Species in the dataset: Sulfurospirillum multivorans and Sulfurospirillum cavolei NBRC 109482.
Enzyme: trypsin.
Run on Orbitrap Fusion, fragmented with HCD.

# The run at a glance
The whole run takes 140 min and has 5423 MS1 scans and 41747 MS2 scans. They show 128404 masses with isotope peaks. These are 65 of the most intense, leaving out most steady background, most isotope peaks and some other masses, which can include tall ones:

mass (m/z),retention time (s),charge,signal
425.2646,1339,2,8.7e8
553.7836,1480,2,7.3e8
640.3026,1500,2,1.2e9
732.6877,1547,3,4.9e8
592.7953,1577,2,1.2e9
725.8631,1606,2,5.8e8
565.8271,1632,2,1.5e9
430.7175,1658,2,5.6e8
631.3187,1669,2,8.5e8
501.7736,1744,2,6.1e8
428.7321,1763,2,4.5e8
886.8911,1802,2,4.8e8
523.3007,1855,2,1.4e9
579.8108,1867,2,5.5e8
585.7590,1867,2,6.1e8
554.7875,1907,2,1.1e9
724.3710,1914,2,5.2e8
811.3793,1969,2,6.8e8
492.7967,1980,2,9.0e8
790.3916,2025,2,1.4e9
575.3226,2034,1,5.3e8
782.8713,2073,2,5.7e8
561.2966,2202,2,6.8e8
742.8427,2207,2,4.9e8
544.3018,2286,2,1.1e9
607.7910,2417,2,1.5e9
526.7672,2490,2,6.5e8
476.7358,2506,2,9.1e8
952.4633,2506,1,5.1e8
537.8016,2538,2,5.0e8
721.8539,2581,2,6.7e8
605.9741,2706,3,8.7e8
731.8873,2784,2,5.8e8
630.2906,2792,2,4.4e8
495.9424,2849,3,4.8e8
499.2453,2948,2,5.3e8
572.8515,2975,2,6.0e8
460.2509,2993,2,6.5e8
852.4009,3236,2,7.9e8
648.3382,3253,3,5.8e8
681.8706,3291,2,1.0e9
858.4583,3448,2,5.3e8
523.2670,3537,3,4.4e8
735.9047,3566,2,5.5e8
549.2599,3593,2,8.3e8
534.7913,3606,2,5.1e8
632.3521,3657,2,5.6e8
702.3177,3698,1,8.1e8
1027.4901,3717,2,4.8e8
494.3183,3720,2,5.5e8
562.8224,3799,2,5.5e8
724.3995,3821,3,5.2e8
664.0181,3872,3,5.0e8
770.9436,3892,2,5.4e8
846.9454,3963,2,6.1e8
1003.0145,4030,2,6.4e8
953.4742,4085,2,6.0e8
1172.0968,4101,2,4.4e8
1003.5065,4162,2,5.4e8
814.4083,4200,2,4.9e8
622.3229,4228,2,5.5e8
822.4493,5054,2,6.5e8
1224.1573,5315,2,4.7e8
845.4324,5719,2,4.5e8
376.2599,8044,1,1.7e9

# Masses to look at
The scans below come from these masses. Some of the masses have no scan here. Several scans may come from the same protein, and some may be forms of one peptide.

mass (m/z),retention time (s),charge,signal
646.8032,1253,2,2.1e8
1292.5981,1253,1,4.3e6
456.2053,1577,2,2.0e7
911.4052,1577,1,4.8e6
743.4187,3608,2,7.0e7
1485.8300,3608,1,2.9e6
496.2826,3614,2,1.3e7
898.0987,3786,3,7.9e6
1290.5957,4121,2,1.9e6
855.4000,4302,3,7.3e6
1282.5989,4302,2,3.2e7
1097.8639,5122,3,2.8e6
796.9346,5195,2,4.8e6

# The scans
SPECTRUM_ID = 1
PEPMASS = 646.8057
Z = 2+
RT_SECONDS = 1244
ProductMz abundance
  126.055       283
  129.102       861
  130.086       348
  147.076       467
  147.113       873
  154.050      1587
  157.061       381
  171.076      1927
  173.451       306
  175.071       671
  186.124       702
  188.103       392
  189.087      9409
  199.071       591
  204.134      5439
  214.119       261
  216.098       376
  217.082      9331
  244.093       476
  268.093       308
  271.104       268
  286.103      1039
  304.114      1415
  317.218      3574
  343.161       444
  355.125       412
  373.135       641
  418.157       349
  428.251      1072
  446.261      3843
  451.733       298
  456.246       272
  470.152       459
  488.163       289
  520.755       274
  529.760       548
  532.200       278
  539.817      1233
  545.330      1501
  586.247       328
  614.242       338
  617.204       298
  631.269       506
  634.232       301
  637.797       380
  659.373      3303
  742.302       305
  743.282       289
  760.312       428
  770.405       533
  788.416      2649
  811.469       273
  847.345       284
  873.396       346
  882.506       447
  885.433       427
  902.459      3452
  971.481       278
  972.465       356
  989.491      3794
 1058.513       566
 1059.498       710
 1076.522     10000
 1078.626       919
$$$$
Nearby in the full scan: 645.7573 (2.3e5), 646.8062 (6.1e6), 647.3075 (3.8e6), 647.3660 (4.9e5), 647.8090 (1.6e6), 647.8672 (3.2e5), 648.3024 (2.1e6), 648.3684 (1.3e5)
Fragment matches: 147.113 = y1 +K, 204.134 = y2 +G, 317.218 = y3 +L, 446.261 = y4 +E, 545.330 = y5 +V, 659.373 = y6 +N, 788.416 = y7 +E, 902.459 = y8 +N, 451.733 = y8^2+, 989.491 = y9 +S, 1076.522 = y10 +S, 217.082 = b2 +SE, 304.114 = b3 +S, 634.232 = b6 +SNE, 847.345 = b8 +NV, 129.102 = y1-H2O, 130.086 = y1-NH3, 186.124 = y2-H2O, 428.251 = y4-H2O, 770.405 = y7-H2O, 885.433 = y8-NH3, 971.481 = y9-H2O, 972.465 = y9-NH3, 1058.513 = y10-H2O, 1059.498 = y10-NH3, 529.760 = y10-H2O^2+, 199.071 = b2-H2O, 286.103 = b3-H2O, 373.135 = b4-H2O, 488.163 = b5-NH3, 617.204 = b6-NH3, 189.087 = a2, 637.797 = precursor-H2O^2+, 147.076 = internal SS-CO, 157.061 = internal SS-H2O, 175.071 = internal SS, 214.119 = internal NV, 216.098 = internal NE-CO, 244.093 = internal NE, 343.161 = internal ENV, 418.157 = internal ESSN, 456.246 = internal NVEL
Sequences that fit:
- SESSNENVELGK (near certain)
Source protein: DNA-directed RNA polymerase subunit alpha (rpoA, A0AA86AP40)

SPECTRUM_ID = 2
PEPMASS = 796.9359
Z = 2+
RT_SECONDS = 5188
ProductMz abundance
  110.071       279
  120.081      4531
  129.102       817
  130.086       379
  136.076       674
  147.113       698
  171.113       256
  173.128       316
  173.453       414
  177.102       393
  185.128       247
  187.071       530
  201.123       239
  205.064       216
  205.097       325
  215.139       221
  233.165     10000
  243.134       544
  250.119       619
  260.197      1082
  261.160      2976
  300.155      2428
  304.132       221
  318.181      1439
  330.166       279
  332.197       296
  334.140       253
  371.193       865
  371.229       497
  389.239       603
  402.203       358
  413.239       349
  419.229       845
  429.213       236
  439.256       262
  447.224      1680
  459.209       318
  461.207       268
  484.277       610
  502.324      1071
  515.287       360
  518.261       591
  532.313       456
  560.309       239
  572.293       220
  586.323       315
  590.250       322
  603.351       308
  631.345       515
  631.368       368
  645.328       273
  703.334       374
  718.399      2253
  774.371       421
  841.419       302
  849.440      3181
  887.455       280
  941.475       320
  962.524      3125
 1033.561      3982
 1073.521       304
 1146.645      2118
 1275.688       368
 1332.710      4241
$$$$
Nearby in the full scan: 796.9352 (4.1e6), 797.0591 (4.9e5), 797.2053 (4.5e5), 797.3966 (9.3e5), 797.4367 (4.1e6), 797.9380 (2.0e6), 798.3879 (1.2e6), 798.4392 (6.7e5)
Fragment matches: 147.113 = y1 +K, 260.197 = y2 +L, 389.239 = y3 +E, 502.324 = y4 +L, 631.368 = y5 +E, 718.399 = y6 +S, 849.440 = y7 +M, 962.524 = y8 +L, 1033.561 = y9 +A, 1146.645 = y10 +L, 1275.688 = y11 +E, 1332.710 = y12 +G, 261.160 = b2 +FI, 318.181 = b3 +G, 447.224 = b4 +E, 560.309 = b5 +L, 631.345 = b6 +A, 129.102 = y1-H2O, 130.086 = y1-NH3, 371.229 = y3-H2O, 429.213 = b4-H2O, 233.165 = a2, 419.229 = a4, 532.313 = a5, 603.351 = a6, 171.113 = internal IG, 185.128 = internal LA, 187.071 = internal GE, 215.139 = internal EL-CO, 243.134 = internal EL, 300.155 = internal IGE, 330.166 = internal SEL, 371.193 = internal GELA, 413.239 = internal IGEL, 459.209 = internal SELE, 461.207 = internal LMSE, 120.081 = imm(F)
Sequences that fit:
- FIGELALMSELELK (near certain)
Source protein: DNA-directed RNA polymerase subunit alpha (rpoA, A0AA86AP40)

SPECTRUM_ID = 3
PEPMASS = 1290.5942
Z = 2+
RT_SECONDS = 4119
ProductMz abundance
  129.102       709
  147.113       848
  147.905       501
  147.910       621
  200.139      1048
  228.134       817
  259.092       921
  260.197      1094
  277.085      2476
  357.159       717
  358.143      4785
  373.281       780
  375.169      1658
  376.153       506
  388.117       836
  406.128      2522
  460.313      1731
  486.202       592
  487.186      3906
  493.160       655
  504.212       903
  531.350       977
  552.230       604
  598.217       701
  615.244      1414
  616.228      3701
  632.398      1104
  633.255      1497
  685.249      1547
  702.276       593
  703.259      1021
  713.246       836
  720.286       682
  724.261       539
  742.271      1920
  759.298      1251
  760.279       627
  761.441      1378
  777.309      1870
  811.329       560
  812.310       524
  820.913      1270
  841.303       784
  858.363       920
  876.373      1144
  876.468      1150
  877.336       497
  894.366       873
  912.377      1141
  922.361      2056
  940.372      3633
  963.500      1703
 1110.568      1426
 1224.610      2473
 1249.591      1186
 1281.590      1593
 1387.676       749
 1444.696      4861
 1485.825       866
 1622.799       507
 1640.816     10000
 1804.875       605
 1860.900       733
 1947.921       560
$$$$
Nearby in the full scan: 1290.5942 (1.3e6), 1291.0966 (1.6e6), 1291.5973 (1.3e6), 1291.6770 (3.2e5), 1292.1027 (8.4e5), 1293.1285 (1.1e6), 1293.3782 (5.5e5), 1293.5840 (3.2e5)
Fragment matches: 147.113 = y1 +K, 260.197 = y2 +L, 373.281 = y3 +L, 460.313 = y4 +S, 531.350 = y5 +A, 632.398 = y6 +T, 761.441 = y7 +E, 876.468 = y8 +D, 963.500 = y9 +S, 1110.568 = y10 +F, 1224.610 = y11 +N, 1387.676 = y12 +Y, 1444.696 = y13 +G, 1640.816 = y15 +PV, 820.913 = y15^2+, 1860.900 = y17 +GY, 1947.921 = y18 +S, 228.134 = b2 +QV, 375.169 = b3 +M(ox), 504.212 = b4 +E, 633.255 = b5 +E, 720.286 = b6 +S, 777.309 = b7 +G, 940.372 = b8 +Y, 129.102 = y1-H2O, 1622.799 = y15-H2O, 357.159 = b3-H2O, 358.143 = b3-NH3, 486.202 = b4-H2O, 487.186 = b4-NH3, 615.244 = b5-H2O, 616.228 = b5-NH3, 702.276 = b6-H2O, 703.259 = b6-NH3, 759.298 = b7-H2O, 760.279 = b7-NH3, 876.373 = b8-CH4SO, 922.361 = b8-H2O, 200.139 = a2, 912.377 = a8, 1281.590 = precursor-H2O^2+, 259.092 = internal EE, 277.085 = internal M(ox)E, 376.153 = internal VM(ox)E, 388.117 = internal M(ox)EE-H2O, 406.128 = internal M(ox)EE, 493.160 = internal M(ox)EES
Sequences that fit:
- QVM(ox)EESGYPVGYNFSDETASLLK (near certain)
Source protein: DNA-directed RNA polymerase subunit alpha (rpoA, A0AA86AP40)

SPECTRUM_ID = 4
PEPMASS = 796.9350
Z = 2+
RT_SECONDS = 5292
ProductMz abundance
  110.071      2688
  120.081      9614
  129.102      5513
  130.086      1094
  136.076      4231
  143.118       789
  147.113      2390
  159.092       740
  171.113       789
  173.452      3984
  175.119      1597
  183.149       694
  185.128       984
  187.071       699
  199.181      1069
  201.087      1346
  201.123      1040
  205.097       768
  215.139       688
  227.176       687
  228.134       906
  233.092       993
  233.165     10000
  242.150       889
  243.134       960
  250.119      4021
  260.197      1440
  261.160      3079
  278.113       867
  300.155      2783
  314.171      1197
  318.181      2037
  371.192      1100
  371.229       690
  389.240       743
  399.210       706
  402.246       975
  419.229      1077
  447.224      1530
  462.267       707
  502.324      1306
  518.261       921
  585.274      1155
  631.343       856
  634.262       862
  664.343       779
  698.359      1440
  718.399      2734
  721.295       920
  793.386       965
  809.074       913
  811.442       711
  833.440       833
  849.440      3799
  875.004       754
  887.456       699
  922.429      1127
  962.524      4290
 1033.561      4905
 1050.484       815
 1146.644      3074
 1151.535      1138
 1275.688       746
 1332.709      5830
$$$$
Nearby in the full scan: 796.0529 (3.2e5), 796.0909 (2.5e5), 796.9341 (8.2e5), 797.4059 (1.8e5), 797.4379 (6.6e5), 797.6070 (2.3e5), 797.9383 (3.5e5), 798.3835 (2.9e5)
Same precursor as scan 2, but 2 min later. Shared peaks include that scan's y4, y6, y7, y8, y9, y10, y11 and y12.
Fragment matches: 147.113 = y1 +K, 260.197 = y2 +L, 389.240 = y3 +E, 502.324 = y4 +L, 718.399 = y6 +SE, 849.440 = y7 +M, 962.524 = y8 +L, 1033.561 = y9 +A, 1146.644 = y10 +L, 1275.688 = y11 +E, 1332.709 = y12 +G, 261.160 = b2 +FI, 318.181 = b3 +G, 447.224 = b4 +E, 631.343 = b6 +LA, 129.102 = y1-H2O, 130.086 = y1-NH3, 371.229 = y3-H2O, 233.165 = a2, 419.229 = a4, 143.118 = internal IG-CO, 171.113 = internal IG, 185.128 = internal LA, 187.071 = internal GE, 215.139 = internal EL-CO, 243.134 = internal EL, 300.155 = internal IGE, 314.171 = internal ELA, 371.192 = internal GELA, 120.081 = imm(F)
Sequences that fit:
- FIGELALMSELELK (near certain)
Source protein: DNA-directed RNA polymerase subunit alpha (rpoA, A0AA86AP40)

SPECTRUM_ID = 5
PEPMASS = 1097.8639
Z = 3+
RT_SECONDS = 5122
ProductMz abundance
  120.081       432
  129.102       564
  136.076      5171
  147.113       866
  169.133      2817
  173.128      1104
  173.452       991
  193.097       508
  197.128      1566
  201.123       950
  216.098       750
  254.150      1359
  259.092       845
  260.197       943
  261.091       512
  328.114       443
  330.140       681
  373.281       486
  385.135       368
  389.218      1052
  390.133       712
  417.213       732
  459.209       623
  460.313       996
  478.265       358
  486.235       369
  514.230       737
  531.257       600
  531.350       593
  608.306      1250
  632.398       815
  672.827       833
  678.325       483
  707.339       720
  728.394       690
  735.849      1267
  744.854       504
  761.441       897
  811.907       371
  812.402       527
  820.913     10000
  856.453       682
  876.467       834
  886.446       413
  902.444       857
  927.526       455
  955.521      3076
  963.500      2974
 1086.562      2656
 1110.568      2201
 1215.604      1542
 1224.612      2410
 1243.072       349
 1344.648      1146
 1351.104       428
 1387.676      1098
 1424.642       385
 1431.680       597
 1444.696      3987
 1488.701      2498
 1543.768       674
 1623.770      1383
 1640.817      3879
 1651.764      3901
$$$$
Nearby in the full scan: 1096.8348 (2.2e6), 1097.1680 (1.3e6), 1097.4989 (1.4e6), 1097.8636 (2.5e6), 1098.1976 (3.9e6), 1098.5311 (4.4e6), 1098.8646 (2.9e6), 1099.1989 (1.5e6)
Against scan 3, this peptide measures about 711.40 Da heavier. Recurring here: scan 3's y8, y9, y10, y11, y12, y13, y15 and y15^2+. Shifted by that mass: that scan's b3 to 1086.562 (b9 here), b4 to 1215.604 (b10 here), b5 to 1344.648 (b11 here), b6 to 1431.680 (b12 here), b7 to 1488.701 (b13 here).
Fragment matches: 147.113 = y1 +K, 260.197 = y2 +L, 373.281 = y3 +L, 460.313 = y4 +S, 531.350 = y5 +A, 632.398 = y6 +T, 761.441 = y7 +E, 876.467 = y8 +D, 963.500 = y9 +S, 1110.568 = y10 +F, 1224.612 = y11 +N, 1387.676 = y12 +Y, 1444.696 = y13 +G, 1543.768 = y14 +V, 1640.817 = y15 +P, 820.913 = y15^2+, 902.444 = y16^2+ +Y, 201.123 = b2 +SL, 459.209 = b4 +EE, 728.394 = b6 +IR, 856.453 = b7 +Q, 955.521 = b8 +V, 478.265 = b8^2+, 1086.562 = b9 +M, 1215.604 = b10 +E, 608.306 = b10^2+, 1344.648 = b11 +E, 672.827 = b11^2+, 1431.680 = b12 +S, 1488.701 = b13 +G, 744.854 = b13^2+, 1651.764 = b14 +Y, 129.102 = y1-H2O, 811.907 = y15-H2O^2+, 812.402 = y15-NH3^2+, 707.339 = b12-H2O^2+, 735.849 = b13-H2O^2+, 173.128 = a2, 927.526 = a8, 1623.770 = a14, 169.133 = internal PV-CO, 197.128 = internal PV, 254.150 = internal PVG, 259.092 = internal EE, 261.091 = internal ME, 390.133 = internal MEE, 417.213 = internal GYPV, 531.257 = internal PVGYN, 678.325 = internal PVGYNF, 120.081 = imm(F), 136.076 = imm(Y)
Sequences that fit:
- SLEEIRQVMEESGYPVGYNFSDETASLLK (near certain)
Source protein: DNA-directed RNA polymerase subunit alpha (rpoA, A0AA86AP40)

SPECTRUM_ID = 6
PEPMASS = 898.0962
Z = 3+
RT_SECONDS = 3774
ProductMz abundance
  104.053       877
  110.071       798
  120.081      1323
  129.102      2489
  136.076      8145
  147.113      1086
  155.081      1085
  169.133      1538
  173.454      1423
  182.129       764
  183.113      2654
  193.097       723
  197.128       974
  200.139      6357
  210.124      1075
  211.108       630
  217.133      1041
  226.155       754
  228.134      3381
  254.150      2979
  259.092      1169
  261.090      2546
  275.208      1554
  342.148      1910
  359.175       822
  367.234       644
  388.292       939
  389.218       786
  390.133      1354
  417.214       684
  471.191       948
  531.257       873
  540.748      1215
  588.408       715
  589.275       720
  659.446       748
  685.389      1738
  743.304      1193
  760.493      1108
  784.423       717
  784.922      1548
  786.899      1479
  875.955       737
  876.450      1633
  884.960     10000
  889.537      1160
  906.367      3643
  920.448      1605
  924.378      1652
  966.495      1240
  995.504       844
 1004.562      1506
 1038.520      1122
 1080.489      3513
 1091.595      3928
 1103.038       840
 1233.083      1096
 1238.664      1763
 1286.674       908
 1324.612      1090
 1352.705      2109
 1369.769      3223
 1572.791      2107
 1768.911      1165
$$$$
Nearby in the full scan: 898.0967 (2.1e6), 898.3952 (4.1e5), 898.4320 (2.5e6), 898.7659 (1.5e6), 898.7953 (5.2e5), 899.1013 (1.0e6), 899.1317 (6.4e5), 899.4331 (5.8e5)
Fragment matches: 147.113 = y1 +K, 275.208 = y2 +K, 388.292 = y3 +L, 588.408 = y5 +SL, 659.446 = y6 +A, 760.493 = y7 +T, 889.537 = y8 +E, 1004.562 = y9 +D, 1091.595 = y10 +S, 1238.664 = y11 +F, 1352.705 = y12 +N, 1572.791 = y14 +GY, 786.899 = y14^2+, 1768.911 = y16 +PV, 884.960 = y16^2+, 966.495 = y17^2+ +Y, 1038.520 = y19^2+ +SG, 1103.038 = y20^2+ +E, 1233.083 = y22^2+ +ME, 228.134 = b2 +QV, 359.175 = b3 +M, 924.378 = b8, 129.102 = y1-H2O, 875.955 = y16-H2O^2+, 876.450 = y16-NH3^2+, 210.124 = b2-H2O, 211.108 = b2-NH3, 342.148 = b3-NH3, 471.191 = b4-NH3, 743.304 = b7-H2O, 906.367 = b8-H2O, 200.139 = a2, 169.133 = internal PV-CO, 197.128 = internal PV, 254.150 = internal PVG, 259.092 = internal EE, 261.090 = internal ME, 390.133 = internal MEE, 417.214 = internal GYPV, 531.257 = internal PVGYN, 104.053 = imm(M), 120.081 = imm(F), 136.076 = imm(Y)
Sequences that fit:
- QVMEESGYPVGYNFSDETASLLKK (near certain)
Source protein: DNA-directed RNA polymerase subunit alpha (rpoA, A0AA86AP40)

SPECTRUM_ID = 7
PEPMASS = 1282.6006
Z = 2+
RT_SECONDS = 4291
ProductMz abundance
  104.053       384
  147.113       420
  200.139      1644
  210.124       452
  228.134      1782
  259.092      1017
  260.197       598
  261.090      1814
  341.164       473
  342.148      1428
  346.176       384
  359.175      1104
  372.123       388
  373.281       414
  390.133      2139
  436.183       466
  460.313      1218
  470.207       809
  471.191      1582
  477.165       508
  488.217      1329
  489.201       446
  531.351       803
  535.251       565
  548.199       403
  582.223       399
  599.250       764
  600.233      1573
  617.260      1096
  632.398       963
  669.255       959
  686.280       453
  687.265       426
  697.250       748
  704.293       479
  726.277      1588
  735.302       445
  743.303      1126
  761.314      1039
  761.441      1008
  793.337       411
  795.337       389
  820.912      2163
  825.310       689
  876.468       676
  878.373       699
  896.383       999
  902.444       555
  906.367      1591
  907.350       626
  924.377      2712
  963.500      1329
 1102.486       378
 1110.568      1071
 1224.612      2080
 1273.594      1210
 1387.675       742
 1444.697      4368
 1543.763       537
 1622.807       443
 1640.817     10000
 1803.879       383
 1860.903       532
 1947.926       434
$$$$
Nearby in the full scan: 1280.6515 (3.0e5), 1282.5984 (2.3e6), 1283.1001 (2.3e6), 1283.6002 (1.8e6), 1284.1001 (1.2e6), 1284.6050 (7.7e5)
Against scan 3, the neutral mass is about 15.99 Da lighter. Shared peaks include scan 3's y10, y11, y12, y13, y15, y15^2+, y17 and y18. Shifted by that mass: that scan's b3 to 359.175, b4 to 488.217, b5 to 617.260, b6 to 704.293, b7 to 761.314.
Fragment matches: 147.113 = y1 +K, 260.197 = y2 +L, 373.281 = y3 +L, 460.313 = y4 +S, 531.351 = y5 +A, 632.398 = y6 +T, 761.441 = y7 +E, 876.468 = y8 +D, 963.500 = y9 +S, 1110.568 = y10 +F, 1224.612 = y11 +N, 1387.675 = y12 +Y, 1444.697 = y13 +G, 1543.763 = y14 +V, 1640.817 = y15 +P, 820.912 = y15^2+, 1803.879 = y16 +Y, 902.444 = y16^2+, 1860.903 = y17 +G, 1947.926 = y18 +S, 228.134 = b2 +QV, 359.175 = b3 +M, 488.217 = b4 +E, 617.260 = b5 +E, 704.293 = b6 +S, 761.314 = b7 +G, 924.377 = b8 +Y, 1622.807 = y15-H2O, 210.124 = b2-H2O, 341.164 = b3-H2O, 342.148 = b3-NH3, 470.207 = b4-H2O, 471.191 = b4-NH3, 599.250 = b5-H2O, 600.233 = b5-NH3, 686.280 = b6-H2O, 687.265 = b6-NH3, 743.303 = b7-H2O, 906.367 = b8-H2O, 907.350 = b8-NH3, 1102.486 = b10-H2O, 200.139 = a2, 896.383 = a8, 1273.594 = precursor-H2O^2+, 259.092 = internal EE, 261.090 = internal ME, 372.123 = internal MEE-H2O, 390.133 = internal MEE, 477.165 = internal MEES, 489.201 = internal VMEE, 104.053 = imm(M)
Sequences that fit:
- QVMEESGYPVGYNFSDETASLLK (near certain)
Source protein: DNA-directed RNA polymerase subunit alpha (rpoA, A0AA86AP40)

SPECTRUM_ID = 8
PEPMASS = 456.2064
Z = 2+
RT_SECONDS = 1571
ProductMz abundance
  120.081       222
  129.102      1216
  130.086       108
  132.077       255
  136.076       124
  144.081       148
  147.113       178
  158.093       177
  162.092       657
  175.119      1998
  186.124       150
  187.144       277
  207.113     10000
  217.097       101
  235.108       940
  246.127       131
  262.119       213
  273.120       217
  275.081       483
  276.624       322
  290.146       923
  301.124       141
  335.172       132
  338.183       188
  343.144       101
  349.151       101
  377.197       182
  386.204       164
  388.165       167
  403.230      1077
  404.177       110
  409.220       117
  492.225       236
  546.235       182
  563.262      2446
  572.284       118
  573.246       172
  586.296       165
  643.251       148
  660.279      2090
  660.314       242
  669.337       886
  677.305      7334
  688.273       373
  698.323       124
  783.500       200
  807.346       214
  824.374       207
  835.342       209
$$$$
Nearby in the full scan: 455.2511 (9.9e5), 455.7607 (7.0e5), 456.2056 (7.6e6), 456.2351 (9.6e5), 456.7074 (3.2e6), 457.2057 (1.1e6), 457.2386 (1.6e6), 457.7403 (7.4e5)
Fragment matches: 175.119 = y1 +R, 290.146 = y2 +D, 403.230 = y3 +L, 563.262 = y4 +C(cam), 677.305 = y5 +N, 824.374 = y6 +F, 235.108 = b2 +SF, 349.151 = b3 +N, 158.093 = y1-NH3, 273.120 = y2-NH3, 386.204 = y3-NH3, 546.235 = y4-NH3, 660.279 = y5-NH3, 807.346 = y6-NH3, 404.177 = y6-NH3^2+, 217.097 = b2-H2O, 207.113 = a2, 262.119 = internal FN, 275.081 = internal NC(cam), 388.165 = internal NC(cam)L, 120.081 = imm(F)
Sequences that fit:
- SFNC(cam)LDR (near certain)
Source protein: DNA-directed RNA polymerase subunit alpha (rpoA, A0AA86AP40)

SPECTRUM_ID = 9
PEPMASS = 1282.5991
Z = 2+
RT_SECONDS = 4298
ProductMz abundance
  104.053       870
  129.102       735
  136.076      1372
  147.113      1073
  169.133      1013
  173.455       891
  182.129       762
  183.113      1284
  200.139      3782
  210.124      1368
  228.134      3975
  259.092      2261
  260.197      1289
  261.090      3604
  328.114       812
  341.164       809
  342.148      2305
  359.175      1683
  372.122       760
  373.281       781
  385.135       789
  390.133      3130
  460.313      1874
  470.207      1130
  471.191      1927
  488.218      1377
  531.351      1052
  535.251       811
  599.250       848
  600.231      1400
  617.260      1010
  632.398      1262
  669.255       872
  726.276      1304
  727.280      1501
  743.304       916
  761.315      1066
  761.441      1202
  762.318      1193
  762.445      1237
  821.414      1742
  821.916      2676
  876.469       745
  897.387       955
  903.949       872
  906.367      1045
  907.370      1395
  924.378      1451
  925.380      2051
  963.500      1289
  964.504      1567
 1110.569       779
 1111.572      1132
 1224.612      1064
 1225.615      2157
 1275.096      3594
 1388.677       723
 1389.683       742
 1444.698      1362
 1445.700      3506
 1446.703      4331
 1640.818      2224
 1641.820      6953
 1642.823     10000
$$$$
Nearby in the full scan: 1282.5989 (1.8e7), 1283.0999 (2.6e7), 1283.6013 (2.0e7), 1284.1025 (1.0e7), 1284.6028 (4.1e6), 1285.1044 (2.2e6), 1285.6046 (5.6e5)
Same precursor as scan 7 and at about the same time. Shared peaks include scan 7's y6, y7, y8, y9, y10, y11, y13 and y15.
Fragment matches: 147.113 = y1 +K, 260.197 = y2 +L, 373.281 = y3 +L, 460.313 = y4 +S, 531.351 = y5 +A, 632.398 = y6 +T, 761.441 = y7 +E, 876.469 = y8 +D, 963.500 = y9 +S, 1110.569 = y10 +F, 1224.612 = y11 +N, 1444.698 = y13 +GY, 1640.818 = y15 +PV, 228.134 = b2 +QV, 359.175 = b3 +M, 488.218 = b4 +E, 617.260 = b5 +E, 761.315 = b7 +SG, 924.378 = b8 +Y, 129.102 = y1-H2O, 210.124 = b2-H2O, 341.164 = b3-H2O, 342.148 = b3-NH3, 470.207 = b4-H2O, 471.191 = b4-NH3, 599.250 = b5-H2O, 600.231 = b5-NH3, 743.304 = b7-H2O, 906.367 = b8-H2O, 200.139 = a2, 372.122 = internal MEE-H2O, 390.133 = internal MEE, 104.053 = imm(M), 136.076 = imm(Y), 964.504 = y9 13C
Sequences that fit:
- QVMEESGYPVGYNFSDETASLLK (near certain)
Source protein: DNA-directed RNA polymerase subunit alpha (rpoA, A0AA86AP40)

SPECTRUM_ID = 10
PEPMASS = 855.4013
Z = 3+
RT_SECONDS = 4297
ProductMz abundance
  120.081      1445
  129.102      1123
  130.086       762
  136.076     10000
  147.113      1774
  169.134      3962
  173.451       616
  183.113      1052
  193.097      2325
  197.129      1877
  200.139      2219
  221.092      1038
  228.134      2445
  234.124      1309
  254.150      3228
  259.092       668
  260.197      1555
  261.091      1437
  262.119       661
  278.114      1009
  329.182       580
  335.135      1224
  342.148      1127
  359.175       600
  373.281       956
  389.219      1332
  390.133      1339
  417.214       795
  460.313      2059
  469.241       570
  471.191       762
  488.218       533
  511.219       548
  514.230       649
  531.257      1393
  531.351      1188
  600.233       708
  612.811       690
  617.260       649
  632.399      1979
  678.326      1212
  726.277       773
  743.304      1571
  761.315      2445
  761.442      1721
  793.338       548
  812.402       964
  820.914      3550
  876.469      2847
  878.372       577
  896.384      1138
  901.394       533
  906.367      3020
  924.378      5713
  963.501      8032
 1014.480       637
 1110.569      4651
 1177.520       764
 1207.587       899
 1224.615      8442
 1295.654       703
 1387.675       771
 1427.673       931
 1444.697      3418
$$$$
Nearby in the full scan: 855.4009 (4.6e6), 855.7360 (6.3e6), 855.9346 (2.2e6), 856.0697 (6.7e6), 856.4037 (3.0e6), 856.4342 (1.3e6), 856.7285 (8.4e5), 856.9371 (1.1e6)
The same neutral mass as scan 9, in a different charge state and at about the same time. Recurring here: scan 9's y5, y6, y7, y8, y9, y10, y11 and y13.
Fragment matches: 147.113 = y1 +K, 260.197 = y2 +L, 373.281 = y3 +L, 460.313 = y4 +S, 531.351 = y5 +A, 632.399 = y6 +T, 761.442 = y7 +E, 876.469 = y8 +D, 963.501 = y9 +S, 1110.569 = y10 +F, 1224.615 = y11 +N, 612.811 = y11^2+, 1387.675 = y12 +Y, 1444.697 = y13 +G, 820.914 = y15^2+ +PV, 228.134 = b2 +QV, 359.175 = b3 +M, 488.218 = b4 +E, 617.260 = b5 +E, 761.315 = b7 +SG, 924.378 = b8 +Y, 1177.520 = b11 +PVG, 129.102 = y1-H2O, 130.086 = y1-NH3, 1207.587 = y11-NH3, 1427.673 = y13-NH3, 812.402 = y15-NH3^2+, 342.148 = b3-NH3, 471.191 = b4-NH3, 600.233 = b5-NH3, 743.304 = b7-H2O, 906.367 = b8-H2O, 200.139 = a2, 896.384 = a8, 169.134 = internal PV-CO, 193.097 = internal GY-CO, 197.129 = internal PV, 221.092 = internal GY, 234.124 = internal NF-CO, 254.150 = internal PVG, 259.092 = internal EE, 261.091 = internal ME, 262.119 = internal NF, 278.114 = internal YN, 335.135 = internal GYN, 390.133 = internal MEE, 417.214 = internal GYPV, 531.257 = internal PVGYN, 678.326 = internal PVGYNF, 120.081 = imm(F), 136.076 = imm(Y)
Sequences that fit:
- QVMEESGYPVGYNFSDETASLLK (near certain)
Source protein: DNA-directed RNA polymerase subunit alpha (rpoA, A0AA86AP40)
Further peaks fit a co-eluting peptide: LNTSAPLLEDTFDFK, 2+, precursor 855.93. Ions: 329.182 = b3, 901.394 = y7, 1014.480 = y8, 1295.654 = y11

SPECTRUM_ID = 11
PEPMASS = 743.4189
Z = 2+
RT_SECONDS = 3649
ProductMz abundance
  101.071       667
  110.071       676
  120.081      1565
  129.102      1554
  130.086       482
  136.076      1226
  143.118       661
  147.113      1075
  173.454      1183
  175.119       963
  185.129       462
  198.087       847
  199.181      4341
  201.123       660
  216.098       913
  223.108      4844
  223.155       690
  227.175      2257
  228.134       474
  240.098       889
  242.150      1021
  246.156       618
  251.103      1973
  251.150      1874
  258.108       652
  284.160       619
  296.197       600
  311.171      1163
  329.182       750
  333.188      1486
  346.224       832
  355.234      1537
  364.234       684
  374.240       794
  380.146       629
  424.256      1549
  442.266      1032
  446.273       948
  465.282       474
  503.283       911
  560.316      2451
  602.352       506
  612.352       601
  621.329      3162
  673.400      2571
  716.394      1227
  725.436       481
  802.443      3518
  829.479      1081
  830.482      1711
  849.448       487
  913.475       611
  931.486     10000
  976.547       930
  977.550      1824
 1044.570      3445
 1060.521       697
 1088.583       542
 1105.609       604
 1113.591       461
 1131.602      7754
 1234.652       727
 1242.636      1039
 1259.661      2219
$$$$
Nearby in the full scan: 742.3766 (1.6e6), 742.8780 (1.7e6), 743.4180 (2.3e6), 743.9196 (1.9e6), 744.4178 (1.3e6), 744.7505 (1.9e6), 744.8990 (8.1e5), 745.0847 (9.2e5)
Fragment matches: 175.119 = y1 +R, 246.156 = y2 +A, 333.188 = y3 +S, 446.273 = y4 +L, 560.316 = y5 +N, 673.400 = y6 +L, 802.443 = y7 +E, 931.486 = y8 +E, 1044.570 = y9 +I, 1131.602 = y10 +S, 1259.661 = y11 +Q, 227.175 = b2 +LL, 355.234 = b3 +Q, 442.266 = b4 +S, 913.475 = y8-H2O, 1113.591 = y10-H2O, 1242.636 = y11-NH3, 621.329 = y11-H2O^2+, 424.256 = b4-H2O, 199.181 = a2, 198.087 = internal QS-H2O, 201.123 = internal SI, 216.098 = internal QS, 228.134 = internal LN, 242.150 = internal LQ, 311.171 = internal LQS-H2O, 329.182 = internal LQS, 101.071 = imm(Q)
Sequences that fit:
- LLQSIEELNLSAR (near certain)
Source protein: DNA-directed RNA polymerase subunit alpha (rpoA, A0AA86AP40)

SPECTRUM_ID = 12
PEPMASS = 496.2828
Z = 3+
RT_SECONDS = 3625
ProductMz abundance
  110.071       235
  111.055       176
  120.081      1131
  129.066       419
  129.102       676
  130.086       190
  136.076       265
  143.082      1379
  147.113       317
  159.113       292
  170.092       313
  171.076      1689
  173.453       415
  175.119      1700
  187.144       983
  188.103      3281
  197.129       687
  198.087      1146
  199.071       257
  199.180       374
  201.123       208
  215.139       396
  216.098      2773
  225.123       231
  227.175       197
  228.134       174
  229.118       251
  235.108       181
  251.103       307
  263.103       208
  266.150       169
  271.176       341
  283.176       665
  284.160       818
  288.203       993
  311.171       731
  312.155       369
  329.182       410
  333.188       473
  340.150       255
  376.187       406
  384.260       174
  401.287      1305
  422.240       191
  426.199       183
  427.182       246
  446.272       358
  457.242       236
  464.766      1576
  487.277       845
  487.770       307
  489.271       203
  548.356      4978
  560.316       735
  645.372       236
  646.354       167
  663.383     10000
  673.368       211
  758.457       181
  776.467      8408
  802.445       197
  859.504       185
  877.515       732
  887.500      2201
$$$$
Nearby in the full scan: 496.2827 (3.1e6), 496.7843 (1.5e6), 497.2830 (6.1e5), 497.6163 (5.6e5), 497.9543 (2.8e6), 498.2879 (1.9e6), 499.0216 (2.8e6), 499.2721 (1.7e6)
Fragment matches: 175.119 = y1 +R, 333.188 = y3 +SA, 446.272 = y4 +L, 560.316 = y5 +N, 802.445 = y7 +EL, 227.175 = b2 +LL, 457.242 = y8-H2O^2+, 199.180 = a2
Sequences that fit:
- LLQSIEELNLSAR with an M+1 precursor (likely)
Source protein: DNA-directed RNA polymerase subunit alpha (rpoA, A0AA86AP40), if the peptide is right

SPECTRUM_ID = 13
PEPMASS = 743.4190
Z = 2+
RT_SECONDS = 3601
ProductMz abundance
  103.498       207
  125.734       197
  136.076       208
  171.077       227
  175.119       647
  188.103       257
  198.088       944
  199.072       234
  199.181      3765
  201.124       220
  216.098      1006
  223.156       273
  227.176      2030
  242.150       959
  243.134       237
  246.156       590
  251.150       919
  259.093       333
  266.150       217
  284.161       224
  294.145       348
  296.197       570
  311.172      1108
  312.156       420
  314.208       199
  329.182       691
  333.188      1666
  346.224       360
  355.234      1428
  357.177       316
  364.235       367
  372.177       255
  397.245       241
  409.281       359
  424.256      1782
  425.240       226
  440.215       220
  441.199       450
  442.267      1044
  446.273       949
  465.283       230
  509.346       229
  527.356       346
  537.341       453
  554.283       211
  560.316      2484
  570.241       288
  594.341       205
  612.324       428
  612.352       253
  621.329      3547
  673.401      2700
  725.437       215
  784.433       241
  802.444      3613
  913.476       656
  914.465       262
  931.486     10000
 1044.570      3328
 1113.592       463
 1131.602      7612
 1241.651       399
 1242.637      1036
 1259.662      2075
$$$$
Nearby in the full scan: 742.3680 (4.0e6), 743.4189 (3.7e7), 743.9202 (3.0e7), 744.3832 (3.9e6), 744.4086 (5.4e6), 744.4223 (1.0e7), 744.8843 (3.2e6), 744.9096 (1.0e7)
Same precursor as scan 11. Recurring here: that scan's y4, y5, y6, y7, y8, y9, y10 and y11.
Fragment matches: 175.119 = y1 +R, 246.156 = y2 +A, 333.188 = y3 +S, 446.273 = y4 +L, 560.316 = y5 +N, 673.401 = y6 +L, 802.444 = y7 +E, 931.486 = y8 +E, 1044.570 = y9 +I, 1131.602 = y10 +S, 1259.662 = y11 +Q, 227.176 = b2 +LL, 355.234 = b3 +Q, 442.267 = b4 +S, 784.433 = y7-H2O, 913.476 = y8-H2O, 914.465 = y8-NH3, 1113.592 = y10-H2O, 1241.651 = y11-H2O, 1242.637 = y11-NH3, 621.329 = y11-H2O^2+, 424.256 = b4-H2O, 425.240 = b4-NH3, 537.341 = b5-H2O, 199.181 = a2, 188.103 = internal QS-CO, 198.088 = internal QS-H2O, 201.124 = internal SI, 216.098 = internal QS, 242.150 = internal LQ, 243.134 = internal IE, 259.093 = internal EE, 311.172 = internal LQS-H2O, 329.182 = internal LQS, 357.177 = internal ELN, 372.177 = internal IEE
Sequences that fit:
- LLQSIEELNLSAR (near certain)
Source protein: DNA-directed RNA polymerase subunit alpha (rpoA, A0AA86AP40)

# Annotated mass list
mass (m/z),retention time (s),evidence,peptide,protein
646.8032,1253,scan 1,SESSNENVELGK,rpoA
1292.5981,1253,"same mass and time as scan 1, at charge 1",SESSNENVELGK,rpoA
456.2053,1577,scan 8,SFNC(cam)LDR,rpoA
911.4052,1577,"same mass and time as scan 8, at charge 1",SFNC(cam)LDR,rpoA
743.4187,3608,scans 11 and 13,LLQSIEELNLSAR,rpoA
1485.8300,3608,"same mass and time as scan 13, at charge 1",LLQSIEELNLSAR,rpoA
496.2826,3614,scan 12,LLQSIEELNLSAR with an M+1 precursor (uncertain),"rpoA, if the peptide is right"
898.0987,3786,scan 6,QVMEESGYPVGYNFSDETASLLKK,rpoA
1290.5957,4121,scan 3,QVM(ox)EESGYPVGYNFSDETASLLK,rpoA
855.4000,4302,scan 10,QVMEESGYPVGYNFSDETASLLK,rpoA
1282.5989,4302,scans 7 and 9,QVMEESGYPVGYNFSDETASLLK,rpoA
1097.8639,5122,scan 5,SLEEIRQVMEESGYPVGYNFSDETASLLK,rpoA
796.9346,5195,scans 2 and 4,FIGELALMSELELK,rpoA

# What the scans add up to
- Scans 1, 2, 3, 4, 5, 6, 7, 8, 9, 10, 11 and 13: 7 peptides of DNA-directed RNA polymerase subunit alpha (rpoA, A0AA86AP40). These scans cover residues 238-269, 274-287 and 296-325 of its 337 residues. Scan 12 may belong here too.